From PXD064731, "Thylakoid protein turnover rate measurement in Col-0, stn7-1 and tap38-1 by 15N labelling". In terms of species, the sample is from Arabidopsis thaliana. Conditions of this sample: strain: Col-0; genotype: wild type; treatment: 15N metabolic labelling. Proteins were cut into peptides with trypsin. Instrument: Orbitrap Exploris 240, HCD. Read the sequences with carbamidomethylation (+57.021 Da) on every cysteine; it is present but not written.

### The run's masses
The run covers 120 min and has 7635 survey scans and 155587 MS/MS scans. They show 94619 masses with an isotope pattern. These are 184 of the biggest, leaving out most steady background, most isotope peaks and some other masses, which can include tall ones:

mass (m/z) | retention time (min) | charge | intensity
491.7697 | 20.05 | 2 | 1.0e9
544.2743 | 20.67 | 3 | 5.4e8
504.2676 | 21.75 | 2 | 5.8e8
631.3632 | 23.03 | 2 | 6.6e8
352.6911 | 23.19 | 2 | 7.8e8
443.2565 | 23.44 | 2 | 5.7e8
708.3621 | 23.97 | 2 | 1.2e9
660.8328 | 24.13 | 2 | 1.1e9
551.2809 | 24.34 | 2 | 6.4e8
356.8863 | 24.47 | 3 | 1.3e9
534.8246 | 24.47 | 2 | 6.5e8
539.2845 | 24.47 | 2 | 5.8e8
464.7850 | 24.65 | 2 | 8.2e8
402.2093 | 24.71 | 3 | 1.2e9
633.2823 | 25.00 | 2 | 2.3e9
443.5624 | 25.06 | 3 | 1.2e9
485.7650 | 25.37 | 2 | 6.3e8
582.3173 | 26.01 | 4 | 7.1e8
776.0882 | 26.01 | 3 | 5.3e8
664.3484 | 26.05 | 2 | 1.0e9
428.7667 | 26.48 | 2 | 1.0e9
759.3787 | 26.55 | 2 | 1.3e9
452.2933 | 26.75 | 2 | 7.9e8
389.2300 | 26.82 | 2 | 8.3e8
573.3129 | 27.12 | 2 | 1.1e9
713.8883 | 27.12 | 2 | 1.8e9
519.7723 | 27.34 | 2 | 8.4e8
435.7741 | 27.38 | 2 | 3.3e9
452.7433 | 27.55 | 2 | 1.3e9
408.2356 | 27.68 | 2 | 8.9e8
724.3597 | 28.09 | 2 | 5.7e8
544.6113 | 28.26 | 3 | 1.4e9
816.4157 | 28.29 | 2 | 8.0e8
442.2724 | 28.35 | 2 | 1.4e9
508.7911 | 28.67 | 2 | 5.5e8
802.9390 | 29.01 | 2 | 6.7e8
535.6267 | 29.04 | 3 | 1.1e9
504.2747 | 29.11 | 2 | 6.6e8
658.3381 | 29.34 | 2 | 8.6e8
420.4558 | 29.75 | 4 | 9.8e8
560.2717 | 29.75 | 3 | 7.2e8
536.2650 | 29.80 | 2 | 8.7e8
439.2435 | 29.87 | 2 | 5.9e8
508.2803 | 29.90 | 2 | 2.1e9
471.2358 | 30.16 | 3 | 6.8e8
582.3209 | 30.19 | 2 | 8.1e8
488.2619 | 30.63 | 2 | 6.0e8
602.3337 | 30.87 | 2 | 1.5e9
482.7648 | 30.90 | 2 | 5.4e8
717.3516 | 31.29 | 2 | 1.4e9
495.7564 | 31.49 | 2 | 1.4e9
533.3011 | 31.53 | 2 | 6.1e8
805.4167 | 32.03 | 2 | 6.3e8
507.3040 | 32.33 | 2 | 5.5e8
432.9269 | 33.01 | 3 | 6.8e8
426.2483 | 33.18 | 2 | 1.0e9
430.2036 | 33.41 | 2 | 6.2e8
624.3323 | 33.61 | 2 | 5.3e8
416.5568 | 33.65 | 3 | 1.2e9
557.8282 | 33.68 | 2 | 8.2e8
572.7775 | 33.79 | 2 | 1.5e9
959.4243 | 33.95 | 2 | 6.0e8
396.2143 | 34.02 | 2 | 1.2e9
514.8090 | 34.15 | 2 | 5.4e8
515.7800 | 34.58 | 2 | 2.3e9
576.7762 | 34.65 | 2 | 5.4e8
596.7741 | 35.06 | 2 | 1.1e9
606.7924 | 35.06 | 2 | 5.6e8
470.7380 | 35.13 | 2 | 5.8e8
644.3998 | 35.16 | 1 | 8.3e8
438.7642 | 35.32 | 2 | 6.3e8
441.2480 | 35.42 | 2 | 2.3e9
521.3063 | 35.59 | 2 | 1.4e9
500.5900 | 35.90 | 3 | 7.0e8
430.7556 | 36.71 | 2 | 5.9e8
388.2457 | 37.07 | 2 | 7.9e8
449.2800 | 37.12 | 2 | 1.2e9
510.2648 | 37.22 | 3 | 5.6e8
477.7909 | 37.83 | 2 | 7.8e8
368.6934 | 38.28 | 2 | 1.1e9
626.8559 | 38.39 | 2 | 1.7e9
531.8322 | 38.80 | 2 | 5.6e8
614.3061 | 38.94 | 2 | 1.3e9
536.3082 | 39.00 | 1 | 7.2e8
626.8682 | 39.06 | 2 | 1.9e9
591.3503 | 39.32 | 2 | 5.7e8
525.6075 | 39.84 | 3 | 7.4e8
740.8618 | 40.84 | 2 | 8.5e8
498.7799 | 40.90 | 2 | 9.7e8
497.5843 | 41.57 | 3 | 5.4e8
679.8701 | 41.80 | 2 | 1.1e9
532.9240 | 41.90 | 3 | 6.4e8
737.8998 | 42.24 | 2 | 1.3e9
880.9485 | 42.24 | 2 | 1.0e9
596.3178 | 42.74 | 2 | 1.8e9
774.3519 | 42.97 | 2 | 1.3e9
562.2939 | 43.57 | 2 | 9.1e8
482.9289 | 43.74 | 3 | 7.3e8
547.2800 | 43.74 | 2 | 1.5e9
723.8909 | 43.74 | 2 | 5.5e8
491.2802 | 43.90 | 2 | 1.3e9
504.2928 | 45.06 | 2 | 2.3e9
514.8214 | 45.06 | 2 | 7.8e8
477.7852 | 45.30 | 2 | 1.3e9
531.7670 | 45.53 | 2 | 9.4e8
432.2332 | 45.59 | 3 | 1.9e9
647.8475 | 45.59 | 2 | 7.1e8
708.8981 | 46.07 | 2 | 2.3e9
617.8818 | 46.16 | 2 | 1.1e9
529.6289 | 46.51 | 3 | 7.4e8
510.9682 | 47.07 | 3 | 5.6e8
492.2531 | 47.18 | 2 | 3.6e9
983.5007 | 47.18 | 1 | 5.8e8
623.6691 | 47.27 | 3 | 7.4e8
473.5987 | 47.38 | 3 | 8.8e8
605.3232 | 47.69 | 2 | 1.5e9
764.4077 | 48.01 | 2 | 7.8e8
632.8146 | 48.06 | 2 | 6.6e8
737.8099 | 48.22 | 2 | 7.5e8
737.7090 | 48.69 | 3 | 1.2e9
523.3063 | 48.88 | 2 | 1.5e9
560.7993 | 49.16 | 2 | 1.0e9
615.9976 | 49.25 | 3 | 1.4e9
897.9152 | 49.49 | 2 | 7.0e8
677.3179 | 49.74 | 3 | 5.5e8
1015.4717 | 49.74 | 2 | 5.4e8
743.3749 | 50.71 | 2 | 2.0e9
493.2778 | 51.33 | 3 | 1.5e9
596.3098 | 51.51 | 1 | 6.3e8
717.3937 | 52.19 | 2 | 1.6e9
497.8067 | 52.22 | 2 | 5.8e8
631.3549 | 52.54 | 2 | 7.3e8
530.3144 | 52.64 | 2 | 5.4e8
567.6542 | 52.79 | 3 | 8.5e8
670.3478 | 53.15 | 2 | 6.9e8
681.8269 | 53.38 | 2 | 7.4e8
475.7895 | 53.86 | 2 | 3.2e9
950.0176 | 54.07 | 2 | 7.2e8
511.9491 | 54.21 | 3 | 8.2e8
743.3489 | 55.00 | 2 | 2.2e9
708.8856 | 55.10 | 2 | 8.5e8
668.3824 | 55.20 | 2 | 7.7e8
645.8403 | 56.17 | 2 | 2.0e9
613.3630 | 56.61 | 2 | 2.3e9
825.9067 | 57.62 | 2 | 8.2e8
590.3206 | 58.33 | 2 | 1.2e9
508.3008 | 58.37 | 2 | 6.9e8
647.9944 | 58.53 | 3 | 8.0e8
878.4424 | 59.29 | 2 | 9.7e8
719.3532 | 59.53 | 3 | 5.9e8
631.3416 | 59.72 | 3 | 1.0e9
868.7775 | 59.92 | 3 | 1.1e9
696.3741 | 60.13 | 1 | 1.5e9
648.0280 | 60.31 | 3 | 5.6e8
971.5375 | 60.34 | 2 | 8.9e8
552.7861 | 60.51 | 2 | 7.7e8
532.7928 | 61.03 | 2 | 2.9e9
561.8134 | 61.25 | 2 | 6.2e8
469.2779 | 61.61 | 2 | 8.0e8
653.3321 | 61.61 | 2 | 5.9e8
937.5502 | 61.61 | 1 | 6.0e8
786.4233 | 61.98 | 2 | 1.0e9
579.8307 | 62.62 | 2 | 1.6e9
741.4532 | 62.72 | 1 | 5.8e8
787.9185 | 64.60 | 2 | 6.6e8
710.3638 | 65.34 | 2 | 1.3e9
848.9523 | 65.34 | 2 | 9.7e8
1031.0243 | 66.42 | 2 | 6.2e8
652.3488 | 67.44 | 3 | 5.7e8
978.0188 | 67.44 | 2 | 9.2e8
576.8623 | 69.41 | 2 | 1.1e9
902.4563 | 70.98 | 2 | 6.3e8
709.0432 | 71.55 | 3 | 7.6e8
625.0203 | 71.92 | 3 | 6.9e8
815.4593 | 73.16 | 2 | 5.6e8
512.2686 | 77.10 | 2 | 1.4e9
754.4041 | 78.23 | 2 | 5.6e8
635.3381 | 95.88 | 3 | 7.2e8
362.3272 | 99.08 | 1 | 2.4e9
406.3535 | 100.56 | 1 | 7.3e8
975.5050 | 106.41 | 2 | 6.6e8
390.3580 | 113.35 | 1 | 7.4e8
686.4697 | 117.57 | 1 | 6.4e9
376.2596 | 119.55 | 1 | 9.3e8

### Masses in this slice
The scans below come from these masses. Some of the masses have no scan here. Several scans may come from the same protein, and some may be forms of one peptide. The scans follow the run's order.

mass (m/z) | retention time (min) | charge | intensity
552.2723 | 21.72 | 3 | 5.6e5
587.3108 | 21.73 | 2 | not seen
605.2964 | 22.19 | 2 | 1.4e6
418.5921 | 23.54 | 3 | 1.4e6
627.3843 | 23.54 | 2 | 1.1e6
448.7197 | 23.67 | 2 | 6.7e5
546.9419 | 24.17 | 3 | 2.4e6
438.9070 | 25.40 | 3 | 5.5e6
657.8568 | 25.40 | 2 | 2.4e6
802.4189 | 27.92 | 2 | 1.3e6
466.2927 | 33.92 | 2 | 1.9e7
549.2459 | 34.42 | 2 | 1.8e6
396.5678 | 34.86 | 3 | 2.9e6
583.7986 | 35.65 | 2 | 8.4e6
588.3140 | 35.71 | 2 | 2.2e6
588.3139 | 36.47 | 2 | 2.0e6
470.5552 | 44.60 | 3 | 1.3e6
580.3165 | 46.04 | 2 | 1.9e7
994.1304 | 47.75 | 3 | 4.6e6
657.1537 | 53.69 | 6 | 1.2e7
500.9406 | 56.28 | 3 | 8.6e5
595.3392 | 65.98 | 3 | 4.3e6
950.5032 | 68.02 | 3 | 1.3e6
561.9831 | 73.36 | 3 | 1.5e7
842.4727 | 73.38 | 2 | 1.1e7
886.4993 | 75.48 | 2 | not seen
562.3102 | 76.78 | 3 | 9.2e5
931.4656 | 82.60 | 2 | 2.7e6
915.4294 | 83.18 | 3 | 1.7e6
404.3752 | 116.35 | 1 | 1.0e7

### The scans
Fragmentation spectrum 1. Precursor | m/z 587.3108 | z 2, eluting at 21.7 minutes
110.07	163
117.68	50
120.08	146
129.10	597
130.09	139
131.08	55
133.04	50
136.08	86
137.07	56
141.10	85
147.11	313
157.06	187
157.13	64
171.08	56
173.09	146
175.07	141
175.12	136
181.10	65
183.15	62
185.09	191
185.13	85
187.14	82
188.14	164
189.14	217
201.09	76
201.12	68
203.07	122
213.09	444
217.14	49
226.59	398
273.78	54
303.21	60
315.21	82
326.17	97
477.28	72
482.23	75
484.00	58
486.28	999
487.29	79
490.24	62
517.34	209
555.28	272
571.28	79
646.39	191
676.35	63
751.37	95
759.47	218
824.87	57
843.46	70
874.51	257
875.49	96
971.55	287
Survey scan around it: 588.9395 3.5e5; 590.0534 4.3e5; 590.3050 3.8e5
Potential peptides:
#1 SDPDLETLRK (0.99)
From: Protein MET1, chloroplastic (MET1, Q94BS2)
Matched peaks:
| m/z | ion |
|---|---|
| 486.28 | y8^2+ |
| 129.10 | y1-H2O |
| 147.11 | y1 |
| 971.55 | y8 |
| 874.51 | y7 |
| 759.47 | y6 |
| 517.34 | y4 |
| 646.39 | y5 |
| 175.07 | a2 |
| 130.09 | y1-NH3 |
| 203.07 | b2 |
| 326.17 | internal PDL |
| 477.28 | y8-H2O^2+ |
| 303.21 | y2 |

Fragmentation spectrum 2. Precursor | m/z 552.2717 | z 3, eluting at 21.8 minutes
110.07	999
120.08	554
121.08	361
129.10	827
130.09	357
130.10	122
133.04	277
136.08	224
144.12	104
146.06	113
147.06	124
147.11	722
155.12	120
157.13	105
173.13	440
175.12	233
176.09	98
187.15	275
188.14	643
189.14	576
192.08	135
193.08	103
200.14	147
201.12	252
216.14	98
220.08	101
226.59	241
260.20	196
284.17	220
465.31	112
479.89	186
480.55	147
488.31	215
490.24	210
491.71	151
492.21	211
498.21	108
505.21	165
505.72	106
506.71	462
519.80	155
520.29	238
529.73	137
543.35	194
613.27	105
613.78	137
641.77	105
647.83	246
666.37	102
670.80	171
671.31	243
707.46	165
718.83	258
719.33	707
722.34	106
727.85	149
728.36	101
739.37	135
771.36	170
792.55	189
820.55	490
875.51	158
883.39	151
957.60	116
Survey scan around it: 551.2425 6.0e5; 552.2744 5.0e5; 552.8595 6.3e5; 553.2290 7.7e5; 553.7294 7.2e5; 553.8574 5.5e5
Potential peptides:
#1 LSCGTGGM[+15.9949]HHDLLLK (0.98)
From: Leucine--tRNA ligase, cytoplasmic (At1g09620, F4I116)
Matched peaks:
| m/z | ion |
|---|---|
| 110.07 | imm. H |
| 129.10 | y1-H2O |
| 147.11 | y1 |
| 719.33 | y13-NH3^2+ |
| 173.13 | a2 |
| 130.09 | y1-NH3 |
| 133.04 | imm. C(cam) |
| 187.15 | y3^2+ |
| 718.83 | y13-H2O^2+ |
| 201.12 | b2 |
| 647.83 | y12^2+ |
| 260.20 | y2 |
| 771.36 | y14^2+ |
| 875.51 | y7 |
| 727.85 | y13^2+ |
| 641.77 | b12^2+ |

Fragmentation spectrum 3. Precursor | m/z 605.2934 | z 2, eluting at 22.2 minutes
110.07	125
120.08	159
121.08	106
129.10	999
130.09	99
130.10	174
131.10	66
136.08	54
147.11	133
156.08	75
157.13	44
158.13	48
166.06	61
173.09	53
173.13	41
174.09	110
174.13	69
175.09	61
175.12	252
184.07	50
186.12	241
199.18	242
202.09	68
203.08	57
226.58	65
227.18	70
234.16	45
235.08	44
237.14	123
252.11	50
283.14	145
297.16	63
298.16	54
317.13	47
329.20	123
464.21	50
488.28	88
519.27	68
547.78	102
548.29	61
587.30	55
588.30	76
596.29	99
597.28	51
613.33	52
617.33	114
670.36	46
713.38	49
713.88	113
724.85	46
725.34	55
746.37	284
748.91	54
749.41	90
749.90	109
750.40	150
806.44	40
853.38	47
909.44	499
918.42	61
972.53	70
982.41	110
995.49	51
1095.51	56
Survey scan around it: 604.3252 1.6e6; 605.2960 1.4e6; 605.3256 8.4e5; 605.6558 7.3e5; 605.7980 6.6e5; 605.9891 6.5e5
Potential peptides:
#1 N[+0.9840]GKYEEALER (0.99)
From: Protein MET1, chloroplastic (MET1, Q94BS2)
Matched peaks:
| m/z | ion |
|---|---|
| 909.44 | y7 |
| 746.37 | y6 |
| 175.12 | y1 |
| 283.14 | b3-H2O |
| 617.33 | y5 |
| 547.78 | y9^2+ |
| 596.29 | precursor-H2O^2+ |
| 488.28 | y4 |
| 519.27 | y8^2+ |
| 136.08 | imm. Y |
| 464.21 | b4 |

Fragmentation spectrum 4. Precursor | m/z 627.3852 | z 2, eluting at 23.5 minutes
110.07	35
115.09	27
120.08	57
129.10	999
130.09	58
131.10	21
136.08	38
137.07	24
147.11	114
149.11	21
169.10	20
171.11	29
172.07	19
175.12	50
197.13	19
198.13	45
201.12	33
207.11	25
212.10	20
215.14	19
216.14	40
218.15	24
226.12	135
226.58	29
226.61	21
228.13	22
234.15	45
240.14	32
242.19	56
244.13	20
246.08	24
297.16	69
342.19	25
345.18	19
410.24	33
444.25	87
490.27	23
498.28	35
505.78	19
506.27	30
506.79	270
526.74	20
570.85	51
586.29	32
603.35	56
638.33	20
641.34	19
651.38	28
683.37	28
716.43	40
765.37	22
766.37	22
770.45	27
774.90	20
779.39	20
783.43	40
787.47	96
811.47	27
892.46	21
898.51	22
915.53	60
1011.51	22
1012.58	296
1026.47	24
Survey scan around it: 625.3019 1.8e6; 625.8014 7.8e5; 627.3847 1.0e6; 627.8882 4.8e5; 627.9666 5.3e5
Potential peptides:
#1 IKPQALLQQSK (0.99)
From: Peptidyl-prolyl cis-trans isomerase CYP21-3, mitochondrial (CYP21-3, Q94A16)
Matched peaks:
| m/z | ion |
|---|---|
| 129.10 | y1-H2O |
| 1012.58 | y9 |
| 506.79 | y9^2+ |
| 147.11 | y1 |
| 787.47 | y7 |
| 297.16 | internal PQA |
| 915.53 | y8 |
| 130.09 | y1-NH3 |
| 603.35 | y5 |
| 242.19 | b2 |
| 570.85 | y10^2+ |
| 234.15 | y2 |
| 716.43 | y6 |
| 216.14 | y2-H2O |
| 498.28 | y9-NH3^2+ |
| 410.24 | internal PQAL |
| 651.38 | internal PQALLQ |
| 770.45 | y7-NH3 |
| 898.51 | y8-NH3 |
| 345.18 | y3-NH3 |

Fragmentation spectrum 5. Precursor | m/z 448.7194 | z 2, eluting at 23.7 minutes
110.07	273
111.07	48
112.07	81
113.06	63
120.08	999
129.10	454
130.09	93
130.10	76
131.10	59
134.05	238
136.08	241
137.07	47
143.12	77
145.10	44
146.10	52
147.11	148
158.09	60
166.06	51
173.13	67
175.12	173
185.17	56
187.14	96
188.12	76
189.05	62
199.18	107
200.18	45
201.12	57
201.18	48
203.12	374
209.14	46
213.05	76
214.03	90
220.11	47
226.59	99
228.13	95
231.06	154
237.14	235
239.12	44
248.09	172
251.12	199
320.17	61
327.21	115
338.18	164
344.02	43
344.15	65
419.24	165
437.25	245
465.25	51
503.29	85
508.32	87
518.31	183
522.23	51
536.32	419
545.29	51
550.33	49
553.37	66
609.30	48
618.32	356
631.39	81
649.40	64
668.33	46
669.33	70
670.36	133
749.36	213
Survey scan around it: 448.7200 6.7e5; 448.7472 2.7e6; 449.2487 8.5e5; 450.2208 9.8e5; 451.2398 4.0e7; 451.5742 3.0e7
Potential peptides:
#1 FMDVQTR (0.99)
From: Leucine--tRNA ligase, cytoplasmic (At1g09620, F4I116)
Matched peaks:
| m/z | ion |
|---|---|
| 120.08 | imm. F |
| 618.32 | y5 |
| 749.36 | y6 |
| 251.12 | a2 |
| 175.12 | y1 |
| 503.29 | y4 |
| 158.09 | y1-NH3 |

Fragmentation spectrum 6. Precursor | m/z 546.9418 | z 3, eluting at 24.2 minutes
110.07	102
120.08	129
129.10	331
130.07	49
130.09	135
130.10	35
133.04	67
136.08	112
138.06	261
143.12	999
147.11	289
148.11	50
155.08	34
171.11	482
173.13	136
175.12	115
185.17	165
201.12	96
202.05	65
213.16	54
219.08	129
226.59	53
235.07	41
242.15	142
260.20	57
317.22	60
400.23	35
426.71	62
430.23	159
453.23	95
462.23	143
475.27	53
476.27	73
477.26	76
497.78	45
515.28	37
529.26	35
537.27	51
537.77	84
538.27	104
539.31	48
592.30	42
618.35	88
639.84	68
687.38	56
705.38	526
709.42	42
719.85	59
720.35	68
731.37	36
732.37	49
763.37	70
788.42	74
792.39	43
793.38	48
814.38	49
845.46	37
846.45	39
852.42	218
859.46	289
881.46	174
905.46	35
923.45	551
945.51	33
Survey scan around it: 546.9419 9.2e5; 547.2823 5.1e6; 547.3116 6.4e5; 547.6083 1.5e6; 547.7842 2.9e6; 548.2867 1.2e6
Against scan 2, the neutral mass is about 15.99 Da lighter. Recurring here: scan 2's b2, y1 and y2. Shifted by that mass, divided by the ion's charge: scan 2's y12^2+ to 639.84, y13^2+ to 719.85, y14^2+ to 763.37.
Potential peptides:
#1 LSCGTGGMHHDLLLK (0.90)
From: Leucine--tRNA ligase, cytoplasmic (At1g09620, F4I116)
Matched peaks:
| m/z | ion |
|---|---|
| 129.10 | y1-H2O |
| 147.11 | y1 |
| 173.13 | a2 |
| 130.09 | y1-NH3 |
| 110.07 | imm. H |
| 201.12 | b2 |
| 763.37 | y14^2+ |
| 639.84 | y12^2+ |
| 720.35 | y13^2+ isotope |
| 133.04 | imm. C(cam) |
| 719.85 | y13^2+ |
| 260.20 | y2 |
Probably mixed in: AVAM[+15.9949]SATEGLK, charge 2, m/z 547.28; its peaks: b2 171.11, b3 242.15, y3 317.22, y6 618.35, y7 705.38, y8 852.42, y9 923.45

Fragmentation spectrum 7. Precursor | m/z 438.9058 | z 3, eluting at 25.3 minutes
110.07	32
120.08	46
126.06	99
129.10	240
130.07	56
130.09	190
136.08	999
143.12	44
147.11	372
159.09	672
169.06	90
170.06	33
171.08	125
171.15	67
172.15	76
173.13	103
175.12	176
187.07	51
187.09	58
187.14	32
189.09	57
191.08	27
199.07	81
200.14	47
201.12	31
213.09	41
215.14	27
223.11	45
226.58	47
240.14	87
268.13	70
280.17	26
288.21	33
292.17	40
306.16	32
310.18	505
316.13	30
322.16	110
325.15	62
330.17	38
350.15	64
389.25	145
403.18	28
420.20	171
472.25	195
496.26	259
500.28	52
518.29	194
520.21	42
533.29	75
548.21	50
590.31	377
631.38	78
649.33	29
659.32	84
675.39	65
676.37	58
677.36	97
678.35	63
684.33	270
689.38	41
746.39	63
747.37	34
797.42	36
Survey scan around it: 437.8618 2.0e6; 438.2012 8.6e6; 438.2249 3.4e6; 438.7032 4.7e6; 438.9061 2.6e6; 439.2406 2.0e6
Potential peptides:
#1 IRSDPDLETLR (0.99)
From: Protein MET1, chloroplastic (MET1, Q94BS2)
Matched peaks:
| m/z | ion |
|---|---|
| 684.33 | b6 |
| 472.25 | b4 |
| 518.29 | y4 |
| 175.12 | y1 |
| 389.25 | y3 |
| 631.38 | y5 |
| 500.28 | y4-H2O |
| 797.42 | b7 |
| 288.21 | y2 |
Probably mixed in: EGVGLNMR, charge 2, m/z 438.22; its peaks: b2 187.07, y2 306.16, y3 420.20, y4 533.29, y5 590.31, y6 689.38

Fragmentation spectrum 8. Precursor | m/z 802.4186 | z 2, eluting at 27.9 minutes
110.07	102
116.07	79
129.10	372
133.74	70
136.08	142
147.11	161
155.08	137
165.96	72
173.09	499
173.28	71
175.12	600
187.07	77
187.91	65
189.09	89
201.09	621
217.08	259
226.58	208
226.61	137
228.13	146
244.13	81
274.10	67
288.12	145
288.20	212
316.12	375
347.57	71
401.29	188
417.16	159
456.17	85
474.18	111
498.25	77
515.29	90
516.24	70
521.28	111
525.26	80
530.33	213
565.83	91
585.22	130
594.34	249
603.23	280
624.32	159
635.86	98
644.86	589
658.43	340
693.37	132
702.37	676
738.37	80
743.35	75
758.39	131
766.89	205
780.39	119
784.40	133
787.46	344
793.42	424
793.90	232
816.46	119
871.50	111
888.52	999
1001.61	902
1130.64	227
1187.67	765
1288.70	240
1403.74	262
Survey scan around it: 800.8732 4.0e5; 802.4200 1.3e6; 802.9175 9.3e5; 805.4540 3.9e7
Potential peptides:
#1 AEDTGELTEKEIIR (0.99)
From: Protein MET1, chloroplastic (MET1, Q94BS2)
Matched peaks:
| m/z | ion |
|---|---|
| 888.52 | y7 |
| 1001.61 | y8 |
| 1187.67 | y10 |
| 702.37 | y12^2+ |
| 201.09 | b2 |
| 175.12 | y1 |
| 644.86 | y11^2+ |
| 173.09 | a2 |
| 316.12 | b3 |
| 787.46 | y6 |
| 658.43 | y5 |
| 603.23 | b6 |
| 1403.74 | y12 |
| 217.08 | internal DT |
| 594.34 | y10^2+ |
| 793.90 | precursor-NH3^2+ |
| 1130.64 | y9 |
| 530.33 | y4 |
| 288.20 | y2 |
| 766.89 | y13^2+ |
| 401.29 | y3 |
| 417.16 | b4 |
| 288.12 | a3 |
| 693.37 | y12-H2O^2+ |
| 758.39 | y13-NH3^2+ |
| 585.22 | b6-H2O |
| 474.18 | b5 |
| 871.50 | y7-NH3 |
| 635.86 | y11-H2O^2+ |
| 565.83 | y9^2+ |
| 189.09 | internal DT-CO |
| 187.07 | internal GE |
| 274.10 | internal DTG |

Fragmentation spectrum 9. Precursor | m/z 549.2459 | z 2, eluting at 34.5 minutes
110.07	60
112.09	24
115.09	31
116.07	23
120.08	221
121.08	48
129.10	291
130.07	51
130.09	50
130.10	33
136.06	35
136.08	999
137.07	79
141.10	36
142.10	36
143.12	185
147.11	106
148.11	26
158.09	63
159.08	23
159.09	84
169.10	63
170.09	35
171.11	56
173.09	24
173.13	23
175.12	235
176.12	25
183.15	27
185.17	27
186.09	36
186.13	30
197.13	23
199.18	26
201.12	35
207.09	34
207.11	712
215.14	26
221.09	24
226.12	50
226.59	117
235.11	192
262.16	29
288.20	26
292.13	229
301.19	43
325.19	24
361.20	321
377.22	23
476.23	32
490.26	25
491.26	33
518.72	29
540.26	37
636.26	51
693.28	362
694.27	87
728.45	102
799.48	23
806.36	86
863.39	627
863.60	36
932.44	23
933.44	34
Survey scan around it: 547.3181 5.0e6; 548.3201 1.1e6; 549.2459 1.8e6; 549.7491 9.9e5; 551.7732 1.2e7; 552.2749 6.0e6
Potential peptides:
#1 AYGLGCDWR (0.99)
From: Leucine--tRNA ligase, cytoplasmic (At1g09620, F4I116)
Matched peaks:
| m/z | ion |
|---|---|
| 136.08 | imm. Y |
| 207.11 | a2 |
| 863.39 | y7 |
| 693.28 | y5 |
| 361.20 | y2 |
| 175.12 | y1 |
| 292.13 | b3 |
| 235.11 | b2 |
| 143.12 | internal GL-CO |
| 806.36 | y6 |
| 159.09 | imm. W |
| 158.09 | y1-NH3 |
| 171.11 | internal GL |
| 636.26 | y4 |
| 476.23 | y3 |
| 176.12 | y1 isotope |
| 221.09 | internal YG |
| 112.09 | imm. R-NH3 |

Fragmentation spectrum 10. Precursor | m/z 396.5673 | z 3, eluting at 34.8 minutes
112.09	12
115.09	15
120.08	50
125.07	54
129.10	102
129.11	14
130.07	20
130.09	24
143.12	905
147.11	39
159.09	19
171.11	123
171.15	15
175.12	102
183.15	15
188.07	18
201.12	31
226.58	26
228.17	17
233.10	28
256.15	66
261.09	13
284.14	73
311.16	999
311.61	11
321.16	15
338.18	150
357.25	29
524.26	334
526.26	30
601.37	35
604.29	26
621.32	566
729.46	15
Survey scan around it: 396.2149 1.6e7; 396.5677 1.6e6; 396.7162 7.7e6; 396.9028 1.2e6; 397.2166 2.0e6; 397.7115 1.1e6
Potential peptides:
#1 MEVVKPFPLK (0.90)
From: Leucine--tRNA ligase, cytoplasmic (At1g09620, F4I116)
Matched peaks:
| m/z | ion |
|---|---|
| 129.10 | y1-H2O |
| 120.08 | imm. F |
| 147.11 | y1 |
| 601.37 | y5 |
| 357.25 | y3 |
| 233.10 | a2 |
| 130.09 | y1-NH3 |
| 729.46 | y6 |
| 261.09 | b2 |

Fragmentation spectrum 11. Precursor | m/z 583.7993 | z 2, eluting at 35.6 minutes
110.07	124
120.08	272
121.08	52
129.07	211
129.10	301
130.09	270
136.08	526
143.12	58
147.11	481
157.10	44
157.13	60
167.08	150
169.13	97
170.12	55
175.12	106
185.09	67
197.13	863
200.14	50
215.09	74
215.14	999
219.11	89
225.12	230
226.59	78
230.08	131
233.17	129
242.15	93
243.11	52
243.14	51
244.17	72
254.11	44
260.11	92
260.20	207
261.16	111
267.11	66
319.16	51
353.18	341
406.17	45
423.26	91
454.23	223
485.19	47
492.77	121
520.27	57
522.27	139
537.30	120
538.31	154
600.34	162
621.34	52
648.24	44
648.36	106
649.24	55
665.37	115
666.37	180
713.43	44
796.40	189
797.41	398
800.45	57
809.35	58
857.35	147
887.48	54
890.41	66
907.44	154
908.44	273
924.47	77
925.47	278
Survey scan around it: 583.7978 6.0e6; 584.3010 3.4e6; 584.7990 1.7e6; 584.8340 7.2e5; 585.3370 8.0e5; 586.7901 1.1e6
Potential peptides:
#1 EIQMQNYLK (0.99)
From: Protein MET1, chloroplastic (MET1, Q94BS2)
Matched peaks:
| m/z | ion |
|---|---|
| 215.14 | a2 |
| 136.08 | imm. Y |
| 147.11 | y1 |
| 353.18 | b3-H2O |
| 129.10 | y1-H2O |
| 130.09 | y1-NH3 |
| 225.12 | b2-H2O |
| 454.23 | y7-NH3^2+ |
| 260.20 | y2 |
| 796.40 | y6 |
| 907.44 | y7-NH3 |
| 537.30 | y4 |
| 665.37 | y5 |
| 423.26 | y3 |
| 924.47 | y7 |
| 520.27 | y4-NH3 |
| 243.14 | b2 |

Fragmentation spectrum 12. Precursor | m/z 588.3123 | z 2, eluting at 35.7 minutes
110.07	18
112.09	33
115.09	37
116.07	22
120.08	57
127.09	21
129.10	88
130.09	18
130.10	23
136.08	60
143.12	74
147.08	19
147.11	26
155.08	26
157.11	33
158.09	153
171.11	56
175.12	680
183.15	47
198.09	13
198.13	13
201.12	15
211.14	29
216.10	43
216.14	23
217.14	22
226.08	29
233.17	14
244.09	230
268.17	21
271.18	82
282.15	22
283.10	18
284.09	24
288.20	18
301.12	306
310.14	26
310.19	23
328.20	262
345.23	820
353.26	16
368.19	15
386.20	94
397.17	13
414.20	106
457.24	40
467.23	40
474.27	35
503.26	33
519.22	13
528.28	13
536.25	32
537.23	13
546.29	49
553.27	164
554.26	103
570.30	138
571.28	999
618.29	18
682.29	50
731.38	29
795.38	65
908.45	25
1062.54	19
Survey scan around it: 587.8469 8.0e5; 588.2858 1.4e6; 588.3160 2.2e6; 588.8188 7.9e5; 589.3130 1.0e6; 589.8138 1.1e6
Potential peptides:
#1 IGPLLM[+15.9949]QMEK (0.55)
#2 IGPLLMQM[+15.9949]EK (0.35)
From: Protein MET1, chloroplastic (MET1, Q94BS2)
Matched peaks for the leading candidate:
| m/z | ion |
|---|---|
| 129.10 | y1-H2O |
| 143.12 | a2 |
| 795.38 | y6 |
| 171.11 | b2 |
| 682.29 | y5 |
| 503.26 | y8^2+ |
| 731.38 | y6-CH4SO |
| 147.11 | y1 |
| 908.45 | y7 |
| 268.17 | b3 |
| 1062.54 | y9 |
| 130.09 | y1-NH3 |
| 618.29 | y5-CH4SO |

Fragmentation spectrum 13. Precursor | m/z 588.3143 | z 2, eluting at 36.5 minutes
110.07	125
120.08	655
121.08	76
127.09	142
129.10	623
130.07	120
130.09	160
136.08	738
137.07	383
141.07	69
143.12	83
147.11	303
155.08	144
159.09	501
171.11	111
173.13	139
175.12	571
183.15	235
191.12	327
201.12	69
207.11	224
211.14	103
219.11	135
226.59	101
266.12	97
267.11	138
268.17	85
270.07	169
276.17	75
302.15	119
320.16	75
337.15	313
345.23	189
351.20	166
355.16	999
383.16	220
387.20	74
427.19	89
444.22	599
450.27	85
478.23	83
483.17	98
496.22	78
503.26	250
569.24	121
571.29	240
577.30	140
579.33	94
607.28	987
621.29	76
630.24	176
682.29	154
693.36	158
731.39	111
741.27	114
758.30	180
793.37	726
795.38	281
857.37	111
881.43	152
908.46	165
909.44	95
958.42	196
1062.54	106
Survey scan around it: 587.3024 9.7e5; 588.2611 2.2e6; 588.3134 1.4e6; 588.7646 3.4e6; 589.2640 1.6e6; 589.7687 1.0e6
Potential peptides:
#1 IGPLLM[+15.9949]QMEK (0.45)
#2 IGPLLMQM[+15.9949]EK (0.45)
From: Protein MET1, chloroplastic (MET1, Q94BS2)
Matched peaks for the leading candidate:
| m/z | ion |
|---|---|
| 129.10 | y1-H2O |
| 147.11 | y1 |
| 795.38 | y6 |
| 503.26 | y8^2+ |
| 908.46 | y7 |
| 130.09 | y1-NH3 |
| 682.29 | y5 |
| 171.11 | b2 |
| 1062.54 | y9 |
| 268.17 | b3 |
| 143.12 | a2 |

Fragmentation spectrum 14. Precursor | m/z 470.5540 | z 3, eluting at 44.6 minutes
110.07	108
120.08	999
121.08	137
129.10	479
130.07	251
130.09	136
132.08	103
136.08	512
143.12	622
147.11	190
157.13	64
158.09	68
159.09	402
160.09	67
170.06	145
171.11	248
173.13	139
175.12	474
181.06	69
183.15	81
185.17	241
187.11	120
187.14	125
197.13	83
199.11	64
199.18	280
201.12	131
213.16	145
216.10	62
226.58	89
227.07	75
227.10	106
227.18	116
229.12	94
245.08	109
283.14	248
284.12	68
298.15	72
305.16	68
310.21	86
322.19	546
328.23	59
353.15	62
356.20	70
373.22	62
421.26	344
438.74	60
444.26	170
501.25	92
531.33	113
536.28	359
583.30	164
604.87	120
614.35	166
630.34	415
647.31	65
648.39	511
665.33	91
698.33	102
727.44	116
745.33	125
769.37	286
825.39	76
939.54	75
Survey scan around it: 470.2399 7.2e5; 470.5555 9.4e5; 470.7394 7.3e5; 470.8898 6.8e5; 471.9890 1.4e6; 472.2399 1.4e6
Potential peptides:
#1 KWWEDEDVFR (0.99)
From: Leucine--tRNA ligase, cytoplasmic (At1g09620, F4I116)
Matched peaks:
| m/z | ion |
|---|---|
| 120.08 | imm. F |
| 322.19 | y2 |
| 175.12 | y1 |
| 159.09 | imm. W |
| 536.28 | y4 |
| 421.26 | y3 |
| 745.33 | b5 |
| 665.33 | y5 |
| 298.15 | b2-NH3 |
| 158.09 | b2^2+ |
| 305.16 | y2-NH3 |
| 647.31 | y5-H2O |

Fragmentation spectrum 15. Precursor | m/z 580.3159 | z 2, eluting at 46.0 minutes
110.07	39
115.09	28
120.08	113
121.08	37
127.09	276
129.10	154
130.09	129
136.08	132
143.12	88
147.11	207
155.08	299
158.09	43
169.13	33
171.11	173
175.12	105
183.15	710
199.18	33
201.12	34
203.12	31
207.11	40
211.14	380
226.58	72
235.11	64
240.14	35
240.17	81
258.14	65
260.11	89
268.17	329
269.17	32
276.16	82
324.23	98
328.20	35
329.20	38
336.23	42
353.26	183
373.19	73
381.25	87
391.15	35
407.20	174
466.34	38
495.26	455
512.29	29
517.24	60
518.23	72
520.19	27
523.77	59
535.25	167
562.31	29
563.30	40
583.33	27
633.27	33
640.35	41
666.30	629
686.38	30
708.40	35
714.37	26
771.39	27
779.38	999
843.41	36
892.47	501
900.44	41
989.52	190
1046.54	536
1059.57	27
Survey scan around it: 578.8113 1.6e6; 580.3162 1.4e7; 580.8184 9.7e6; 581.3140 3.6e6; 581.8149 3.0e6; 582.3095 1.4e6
Potential peptides:
#1 IGPLLMQMEK (0.99)
From: Protein MET1, chloroplastic (MET1, Q94BS2)
Matched peaks:
| m/z | ion |
|---|---|
| 779.38 | y6 |
| 183.15 | internal PL-CO |
| 666.30 | y5 |
| 1046.54 | y9 |
| 892.47 | y7 |
| 495.26 | y8^2+ |
| 211.14 | internal PL |
| 268.17 | b3 |
| 155.08 | internal GP |
| 127.09 | internal GP-CO |
| 147.11 | y1 |
| 989.52 | y8 |
| 353.26 | a4 |
| 407.20 | y3 |
| 171.11 | b2 |
| 535.25 | y4 |
| 129.10 | y1-H2O |
| 130.09 | y1-NH3 |
| 324.23 | internal PLL |
| 260.11 | internal MQ |
| 143.12 | a2 |
| 381.25 | b4 |
| 276.16 | y2 |
| 240.17 | a3 |
| 373.19 | internal LMQ |
| 518.23 | y4-NH3 |
| 258.14 | y2-H2O |
| 517.24 | y4-H2O |
| 523.77 | y9^2+ |
| 391.15 | internal MQM |
| 583.33 | internal PLLMQ |
| 520.19 | internal MQME |
| 714.37 | internal PLLMQM |

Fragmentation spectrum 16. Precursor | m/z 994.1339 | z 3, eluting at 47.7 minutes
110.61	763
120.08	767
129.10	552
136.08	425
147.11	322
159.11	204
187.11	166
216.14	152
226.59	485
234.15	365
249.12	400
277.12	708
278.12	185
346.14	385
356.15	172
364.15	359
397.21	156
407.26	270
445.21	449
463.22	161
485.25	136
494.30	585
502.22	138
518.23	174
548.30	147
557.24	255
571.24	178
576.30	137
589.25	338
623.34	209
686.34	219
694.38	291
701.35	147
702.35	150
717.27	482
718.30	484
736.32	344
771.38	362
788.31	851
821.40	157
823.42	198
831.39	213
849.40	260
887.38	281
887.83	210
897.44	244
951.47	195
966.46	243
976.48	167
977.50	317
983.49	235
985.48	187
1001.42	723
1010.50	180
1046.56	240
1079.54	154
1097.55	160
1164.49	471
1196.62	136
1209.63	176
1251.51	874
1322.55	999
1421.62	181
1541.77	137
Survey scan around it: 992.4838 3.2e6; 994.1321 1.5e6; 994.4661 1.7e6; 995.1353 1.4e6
Potential peptides:
#1 FESVLGSKPTPEEASVASYNVACCYSK (0.99)
From: Protein MET1, chloroplastic (MET1, Q94BS2)
Matched peaks:
| m/z | ion |
|---|---|
| 1322.55 | y11 |
| 1251.51 | y10 |
| 788.31 | y6 |
| 120.08 | imm. F |
| 1001.42 | y8 |
| 277.12 | b2 |
| 129.10 | y1-H2O |
| 717.27 | y5 |
| 1164.49 | y9 |
| 445.21 | b4-H2O |
| 136.08 | imm. Y |
| 249.12 | a2 |
| 346.14 | b3-H2O |
| 234.15 | y2 |
| 771.38 | b15-H2O^2+ |
| 364.15 | b3 |
| 147.11 | y1 |
| 887.38 | y7 |
| 557.24 | y4 |
| 1046.56 | b10 |
| 159.11 | internal SV-CO |
| 1421.62 | y12 |
| 356.15 | internal PEE |
| 187.11 | internal SV |
| 463.22 | b4 |
| 821.40 | b16-NH3^2+ |
| 397.21 | y3 |
| 216.14 | y2-H2O |
| 702.35 | b7-H2O |
| 701.35 | b13^2+ |
| 1541.77 | b15-H2O |
| 576.30 | b5 |

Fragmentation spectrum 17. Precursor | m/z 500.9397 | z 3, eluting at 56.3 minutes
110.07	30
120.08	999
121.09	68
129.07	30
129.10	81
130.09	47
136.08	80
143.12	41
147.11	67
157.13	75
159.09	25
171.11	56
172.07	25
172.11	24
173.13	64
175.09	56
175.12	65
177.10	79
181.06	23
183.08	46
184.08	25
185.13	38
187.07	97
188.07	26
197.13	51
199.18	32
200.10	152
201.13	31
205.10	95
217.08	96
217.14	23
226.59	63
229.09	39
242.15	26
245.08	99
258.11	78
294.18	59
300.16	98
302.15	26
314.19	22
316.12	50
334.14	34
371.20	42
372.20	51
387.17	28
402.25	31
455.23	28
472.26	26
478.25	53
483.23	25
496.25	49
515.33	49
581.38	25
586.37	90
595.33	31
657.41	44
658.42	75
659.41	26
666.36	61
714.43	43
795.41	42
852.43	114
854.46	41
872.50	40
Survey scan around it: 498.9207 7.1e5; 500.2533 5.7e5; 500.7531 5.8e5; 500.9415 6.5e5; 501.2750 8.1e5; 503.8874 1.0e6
Potential peptides:
#1 DEAISIGTQALNLR (0.90)
From: Leucine--tRNA ligase, cytoplasmic (At1g09620, F4I116)
Matched peaks:
| m/z | ion |
|---|---|
| 245.08 | b2 |
| 217.08 | a2 |
| 586.37 | y5 |
| 175.12 | y1 |
| 316.12 | b3 |
| 515.33 | y4 |
| 714.43 | y6 |
| 872.50 | y8 |
| 402.25 | y3 |

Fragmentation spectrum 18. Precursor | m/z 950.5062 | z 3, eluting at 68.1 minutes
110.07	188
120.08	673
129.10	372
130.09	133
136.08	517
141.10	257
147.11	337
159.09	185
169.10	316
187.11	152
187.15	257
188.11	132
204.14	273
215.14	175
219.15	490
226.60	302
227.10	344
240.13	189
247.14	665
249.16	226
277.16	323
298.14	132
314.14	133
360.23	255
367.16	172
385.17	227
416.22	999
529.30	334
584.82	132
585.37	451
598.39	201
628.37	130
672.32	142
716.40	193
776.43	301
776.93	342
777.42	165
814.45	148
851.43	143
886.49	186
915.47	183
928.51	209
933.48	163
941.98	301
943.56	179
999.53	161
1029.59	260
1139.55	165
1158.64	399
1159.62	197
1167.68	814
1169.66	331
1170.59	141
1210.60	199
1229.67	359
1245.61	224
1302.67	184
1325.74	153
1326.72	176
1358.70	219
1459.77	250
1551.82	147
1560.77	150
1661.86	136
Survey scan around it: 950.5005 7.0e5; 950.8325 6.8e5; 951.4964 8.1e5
Potential peptides:
#1 VFLAAATLRPETMYGQTNAWVLPDGK (0.90)
From: Leucine--tRNA ligase, cytoplasmic (At1g09620, F4I116)
Matched peaks:
| m/z | ion |
|---|---|
| 416.22 | y4 |
| 120.08 | imm. F |
| 247.14 | b2 |
| 136.08 | imm. Y |
| 219.15 | a2 |
| 129.10 | y1-H2O |
| 147.11 | y1 |
| 529.30 | y5 |
| 204.14 | y2 |
| 360.23 | b3 |
| 159.09 | imm. W |
| 999.53 | y9 |
| 187.11 | y2-NH3 |
| 814.45 | y7 |
| 130.09 | y1-NH3 |
| 628.37 | y6 |

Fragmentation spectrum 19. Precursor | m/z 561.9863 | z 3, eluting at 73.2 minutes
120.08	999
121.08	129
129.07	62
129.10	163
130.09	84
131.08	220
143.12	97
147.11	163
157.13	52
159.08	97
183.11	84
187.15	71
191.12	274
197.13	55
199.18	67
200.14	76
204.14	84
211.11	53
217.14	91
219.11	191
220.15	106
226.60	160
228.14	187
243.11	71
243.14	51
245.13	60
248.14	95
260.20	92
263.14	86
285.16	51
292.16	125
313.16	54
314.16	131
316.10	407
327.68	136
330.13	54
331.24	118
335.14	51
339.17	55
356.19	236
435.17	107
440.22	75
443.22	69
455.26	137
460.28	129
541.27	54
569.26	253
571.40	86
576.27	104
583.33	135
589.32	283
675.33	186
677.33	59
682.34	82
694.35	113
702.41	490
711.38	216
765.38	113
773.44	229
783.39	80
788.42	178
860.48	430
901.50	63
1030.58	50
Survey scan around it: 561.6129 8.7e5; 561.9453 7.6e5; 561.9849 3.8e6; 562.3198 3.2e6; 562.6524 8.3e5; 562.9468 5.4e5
Potential peptides:
#1 LNQVQAGLSALEEALK (0.99)
From: Protein MET1, chloroplastic (MET1, Q94BS2)
Matched peaks:
| m/z | ion |
|---|---|
| 702.41 | y6 |
| 860.48 | y8 |
| 589.32 | y5 |
| 356.19 | b3 |
| 773.44 | y7 |
| 711.38 | b7 |
| 228.14 | b2 |
| 147.11 | y1 |
| 129.10 | y1-H2O |
| 455.26 | b4 |
| 583.33 | b5 |
| 460.28 | y4 |
| 331.24 | y3 |
| 694.35 | b7-NH3 |
| 260.20 | y2 |
| 130.09 | y1-NH3 |
| 200.14 | a2 |
| 443.22 | internal ALEE |
| 339.17 | b3-NH3 |
| 330.13 | internal EEA |
| 211.11 | b2-NH3 |
| 1030.58 | y10 |

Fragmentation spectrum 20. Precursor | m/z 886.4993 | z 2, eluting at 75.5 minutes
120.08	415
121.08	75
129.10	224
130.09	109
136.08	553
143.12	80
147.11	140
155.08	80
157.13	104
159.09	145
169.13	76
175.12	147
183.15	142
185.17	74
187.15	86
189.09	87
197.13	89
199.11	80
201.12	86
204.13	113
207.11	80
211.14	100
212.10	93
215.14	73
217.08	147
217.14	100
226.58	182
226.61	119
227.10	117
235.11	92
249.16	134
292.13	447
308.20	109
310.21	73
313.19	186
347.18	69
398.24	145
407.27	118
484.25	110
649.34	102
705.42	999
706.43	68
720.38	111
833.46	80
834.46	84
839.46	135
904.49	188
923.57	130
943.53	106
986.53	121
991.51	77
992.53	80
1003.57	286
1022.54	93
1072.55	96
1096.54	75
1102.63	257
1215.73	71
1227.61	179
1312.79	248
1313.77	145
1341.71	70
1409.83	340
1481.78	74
Potential peptides:
#1 AYGAPPIVVALAAQGAFR (0.99)
From: Protein DETOXIFICATION 44, chloroplastic (DTX44, Q84K71)
Matched peaks:
| m/z | ion |
|---|---|
| 705.42 | y14^2+ |
| 136.08 | imm. Y |
| 292.13 | b3 |
| 120.08 | imm. F |
| 1409.83 | y14 |
| 1003.57 | y10 |
| 1102.63 | y11 |
| 1312.79 | y13 |
| 904.49 | y9 |
| 175.12 | y1 |
| 183.15 | internal PI-CO |
| 407.27 | internal PPIV |
| 720.38 | y7 |
| 308.20 | internal PPI |
| 649.34 | y6 |
| 211.14 | internal PI |
| 235.11 | b2 |
| 834.46 | y8 isotope |
| 833.46 | y8 |
| 207.11 | a2 |
| 310.21 | internal PIV |
| 1215.73 | y12 |

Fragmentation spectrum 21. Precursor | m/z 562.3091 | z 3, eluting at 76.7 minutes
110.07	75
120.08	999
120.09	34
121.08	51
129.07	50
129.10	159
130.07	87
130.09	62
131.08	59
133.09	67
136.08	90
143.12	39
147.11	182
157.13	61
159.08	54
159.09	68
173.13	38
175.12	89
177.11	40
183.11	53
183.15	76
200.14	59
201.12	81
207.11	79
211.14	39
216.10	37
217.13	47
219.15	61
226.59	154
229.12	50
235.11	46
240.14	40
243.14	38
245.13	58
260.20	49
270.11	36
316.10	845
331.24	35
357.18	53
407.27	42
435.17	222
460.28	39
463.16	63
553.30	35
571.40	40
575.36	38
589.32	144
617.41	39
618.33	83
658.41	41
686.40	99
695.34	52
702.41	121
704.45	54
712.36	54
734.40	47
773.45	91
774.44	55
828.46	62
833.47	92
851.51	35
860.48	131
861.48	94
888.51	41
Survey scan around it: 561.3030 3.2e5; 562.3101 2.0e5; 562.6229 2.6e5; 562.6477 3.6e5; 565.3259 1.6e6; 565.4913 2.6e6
Relative to scan 19, the neutral mass is about 0.97 Da heavier. Shared peaks include that scan's y1, y2, y3, y4, y5, y6, y7 and y8. Moved by the same mass: scan 19's b7 to 712.36.
Potential peptides:
#1 LN[+0.9840]QVQAGLSALEEALK (0.95)
From: Protein MET1, chloroplastic (MET1, Q94BS2)
Matched peaks:
| m/z | ion |
|---|---|
| 147.11 | y1 |
| 129.10 | y1-H2O |
| 589.32 | y5 |
| 860.48 | y8 |
| 702.41 | y6 |
| 773.45 | y7 |
| 201.12 | a2 |
| 130.09 | y1-NH3 |
| 712.36 | b7 |
| 357.18 | b3 |
| 695.34 | b7-NH3 |
| 229.12 | b2 |
| 260.20 | y2 |
| 460.28 | y4 |
| 331.24 | y3 |

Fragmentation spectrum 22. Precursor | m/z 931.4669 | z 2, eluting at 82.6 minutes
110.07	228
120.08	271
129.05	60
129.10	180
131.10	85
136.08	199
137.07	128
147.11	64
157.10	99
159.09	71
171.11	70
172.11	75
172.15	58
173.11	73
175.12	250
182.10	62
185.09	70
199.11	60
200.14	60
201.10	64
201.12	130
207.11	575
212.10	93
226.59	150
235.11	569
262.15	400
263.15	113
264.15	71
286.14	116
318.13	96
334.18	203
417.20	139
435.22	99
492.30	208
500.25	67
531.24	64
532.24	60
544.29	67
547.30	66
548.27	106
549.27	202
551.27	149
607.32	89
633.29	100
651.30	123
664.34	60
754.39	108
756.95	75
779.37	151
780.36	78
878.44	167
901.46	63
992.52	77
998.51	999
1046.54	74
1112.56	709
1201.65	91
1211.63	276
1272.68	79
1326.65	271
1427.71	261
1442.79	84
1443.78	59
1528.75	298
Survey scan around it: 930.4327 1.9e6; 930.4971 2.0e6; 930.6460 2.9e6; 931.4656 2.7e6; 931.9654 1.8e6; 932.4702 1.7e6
Potential peptides:
#1 SFVTTDVNPFFDAFVR (0.99)
From: Leucine--tRNA ligase, cytoplasmic (At1g09620, F4I116)
Matched peaks:
| m/z | ion |
|---|---|
| 998.51 | y8 |
| 1112.56 | y9 |
| 207.11 | a2 |
| 235.11 | b2 |
| 1528.75 | y13 |
| 1211.63 | y10 |
| 120.08 | imm. F |
| 1326.65 | y11 |
| 1427.71 | y12 |
| 175.12 | y1 |
| 492.30 | y4 |
| 334.18 | b3 |
| 417.20 | internal VTTD |
| 201.12 | internal VT |
| 651.30 | b6 |
| 754.39 | y6 |
| 548.27 | y9-NH3^2+ |
| 633.29 | b6-H2O |
| 435.22 | b4 |
| 318.13 | internal TTD |
| 212.10 | internal NP |
| 607.32 | y5 |
| 901.46 | y7 |

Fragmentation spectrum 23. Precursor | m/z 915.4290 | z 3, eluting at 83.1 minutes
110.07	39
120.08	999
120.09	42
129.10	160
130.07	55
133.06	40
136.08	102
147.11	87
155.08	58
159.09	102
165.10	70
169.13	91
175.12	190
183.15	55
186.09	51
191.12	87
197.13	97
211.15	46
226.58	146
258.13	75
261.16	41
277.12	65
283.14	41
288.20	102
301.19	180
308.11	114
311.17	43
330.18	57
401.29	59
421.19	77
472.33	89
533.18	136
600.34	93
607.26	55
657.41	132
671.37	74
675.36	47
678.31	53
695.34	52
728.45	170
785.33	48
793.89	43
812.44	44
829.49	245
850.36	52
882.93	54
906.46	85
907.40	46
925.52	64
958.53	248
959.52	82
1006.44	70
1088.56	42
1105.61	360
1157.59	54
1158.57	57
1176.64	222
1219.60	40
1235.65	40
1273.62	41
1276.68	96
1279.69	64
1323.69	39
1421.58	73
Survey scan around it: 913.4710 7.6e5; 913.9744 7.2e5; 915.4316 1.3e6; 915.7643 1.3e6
Potential peptides:
#1 FCLADAGDGVDDANFAFETANAAILR (0.99)
From: Leucine--tRNA ligase, cytoplasmic (At1g09620, F4I116)
Matched peaks:
| m/z | ion |
|---|---|
| 120.08 | imm. F |
| 1105.61 | y10 |
| 958.53 | y9 |
| 829.49 | y8 |
| 1176.64 | y11 |
| 175.12 | y1 |
| 728.45 | y7 |
| 657.41 | y6 |
| 308.11 | b2 |
| 288.20 | y2 |
| 472.33 | y4 |
| 421.19 | b3 |
| 1421.58 | b14 |
| 1006.44 | b10 |
| 277.12 | internal FE |
| 401.29 | y3 |
| 607.26 | b5 |
| 678.31 | b6 |
| 850.36 | b8 |
| 186.09 | internal AN |

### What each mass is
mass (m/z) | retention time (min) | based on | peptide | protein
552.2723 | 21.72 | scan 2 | LSCGTGGM[+15.9949]HHDLLLK | At1g09620
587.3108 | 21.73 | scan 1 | SDPDLETLRK | MET1
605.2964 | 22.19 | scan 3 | N[+0.9840]GKYEEALER | MET1
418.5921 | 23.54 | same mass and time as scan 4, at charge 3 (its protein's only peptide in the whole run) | IKPQALLQQSK | CYP21-3 (rests on one peptide)
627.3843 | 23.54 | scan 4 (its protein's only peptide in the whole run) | IKPQALLQQSK | CYP21-3 (rests on one peptide)
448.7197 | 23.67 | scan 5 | FMDVQTR | At1g09620
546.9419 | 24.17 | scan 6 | LSCGTGGMHHDLLLK | At1g09620
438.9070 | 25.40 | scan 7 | IRSDPDLETLR | MET1
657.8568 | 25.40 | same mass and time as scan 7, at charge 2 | IRSDPDLETLR | MET1
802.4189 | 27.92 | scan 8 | AEDTGELTEKEIIR | MET1
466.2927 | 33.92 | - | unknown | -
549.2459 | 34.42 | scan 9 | AYGLGCDWR | At1g09620
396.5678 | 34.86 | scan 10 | MEVVKPFPLK | At1g09620
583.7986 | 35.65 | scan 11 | EIQMQNYLK | MET1
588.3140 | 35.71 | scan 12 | IGPLLM[+15.9949]QMEK (site uncertain) | MET1
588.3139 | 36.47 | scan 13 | IGPLLM[+15.9949]QMEK (site uncertain) | MET1
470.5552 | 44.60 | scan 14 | KWWEDEDVFR | At1g09620
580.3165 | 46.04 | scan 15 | IGPLLMQMEK | MET1
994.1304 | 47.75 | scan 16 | FESVLGSKPTPEEASVASYNVACCYSK | MET1
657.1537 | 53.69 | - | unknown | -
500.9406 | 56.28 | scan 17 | DEAISIGTQALNLR | At1g09620
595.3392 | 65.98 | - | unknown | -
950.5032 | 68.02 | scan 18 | VFLAAATLRPETMYGQTNAWVLPDGK | At1g09620
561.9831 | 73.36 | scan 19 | LNQVQAGLSALEEALK | MET1
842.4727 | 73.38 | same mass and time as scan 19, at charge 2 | LNQVQAGLSALEEALK | MET1
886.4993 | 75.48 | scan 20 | AYGAPPIVVALAAQGAFR | DTX44
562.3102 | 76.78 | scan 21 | LN[+0.9840]QVQAGLSALEEALK | MET1
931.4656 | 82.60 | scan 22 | SFVTTDVNPFFDAFVR | At1g09620
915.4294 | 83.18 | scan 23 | FCLADAGDGVDDANFAFETANAAILR | At1g09620
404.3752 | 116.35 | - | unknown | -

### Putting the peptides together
- Scans 1, 3, 7, 8, 11, 12, 13, 15, 16, 19 and 21: 8 peptides of Protein MET1, chloroplastic (MET1, Q94BS2). These scans cover residues 160-169, 174-187, 201-209, 230-282 and 291-302 of its 335 residues.
- Scans 2, 5, 6, 9, 10, 14, 17, 18, 22 and 23: 9 peptides of Leucine--tRNA ligase, cytoplasmic (At1g09620, F4I116). These scans cover residues 23-32, 198-206, 208-223, 273-282, 291-316, 740-765, 836-857 and 1008-1021 of its 1091 residues.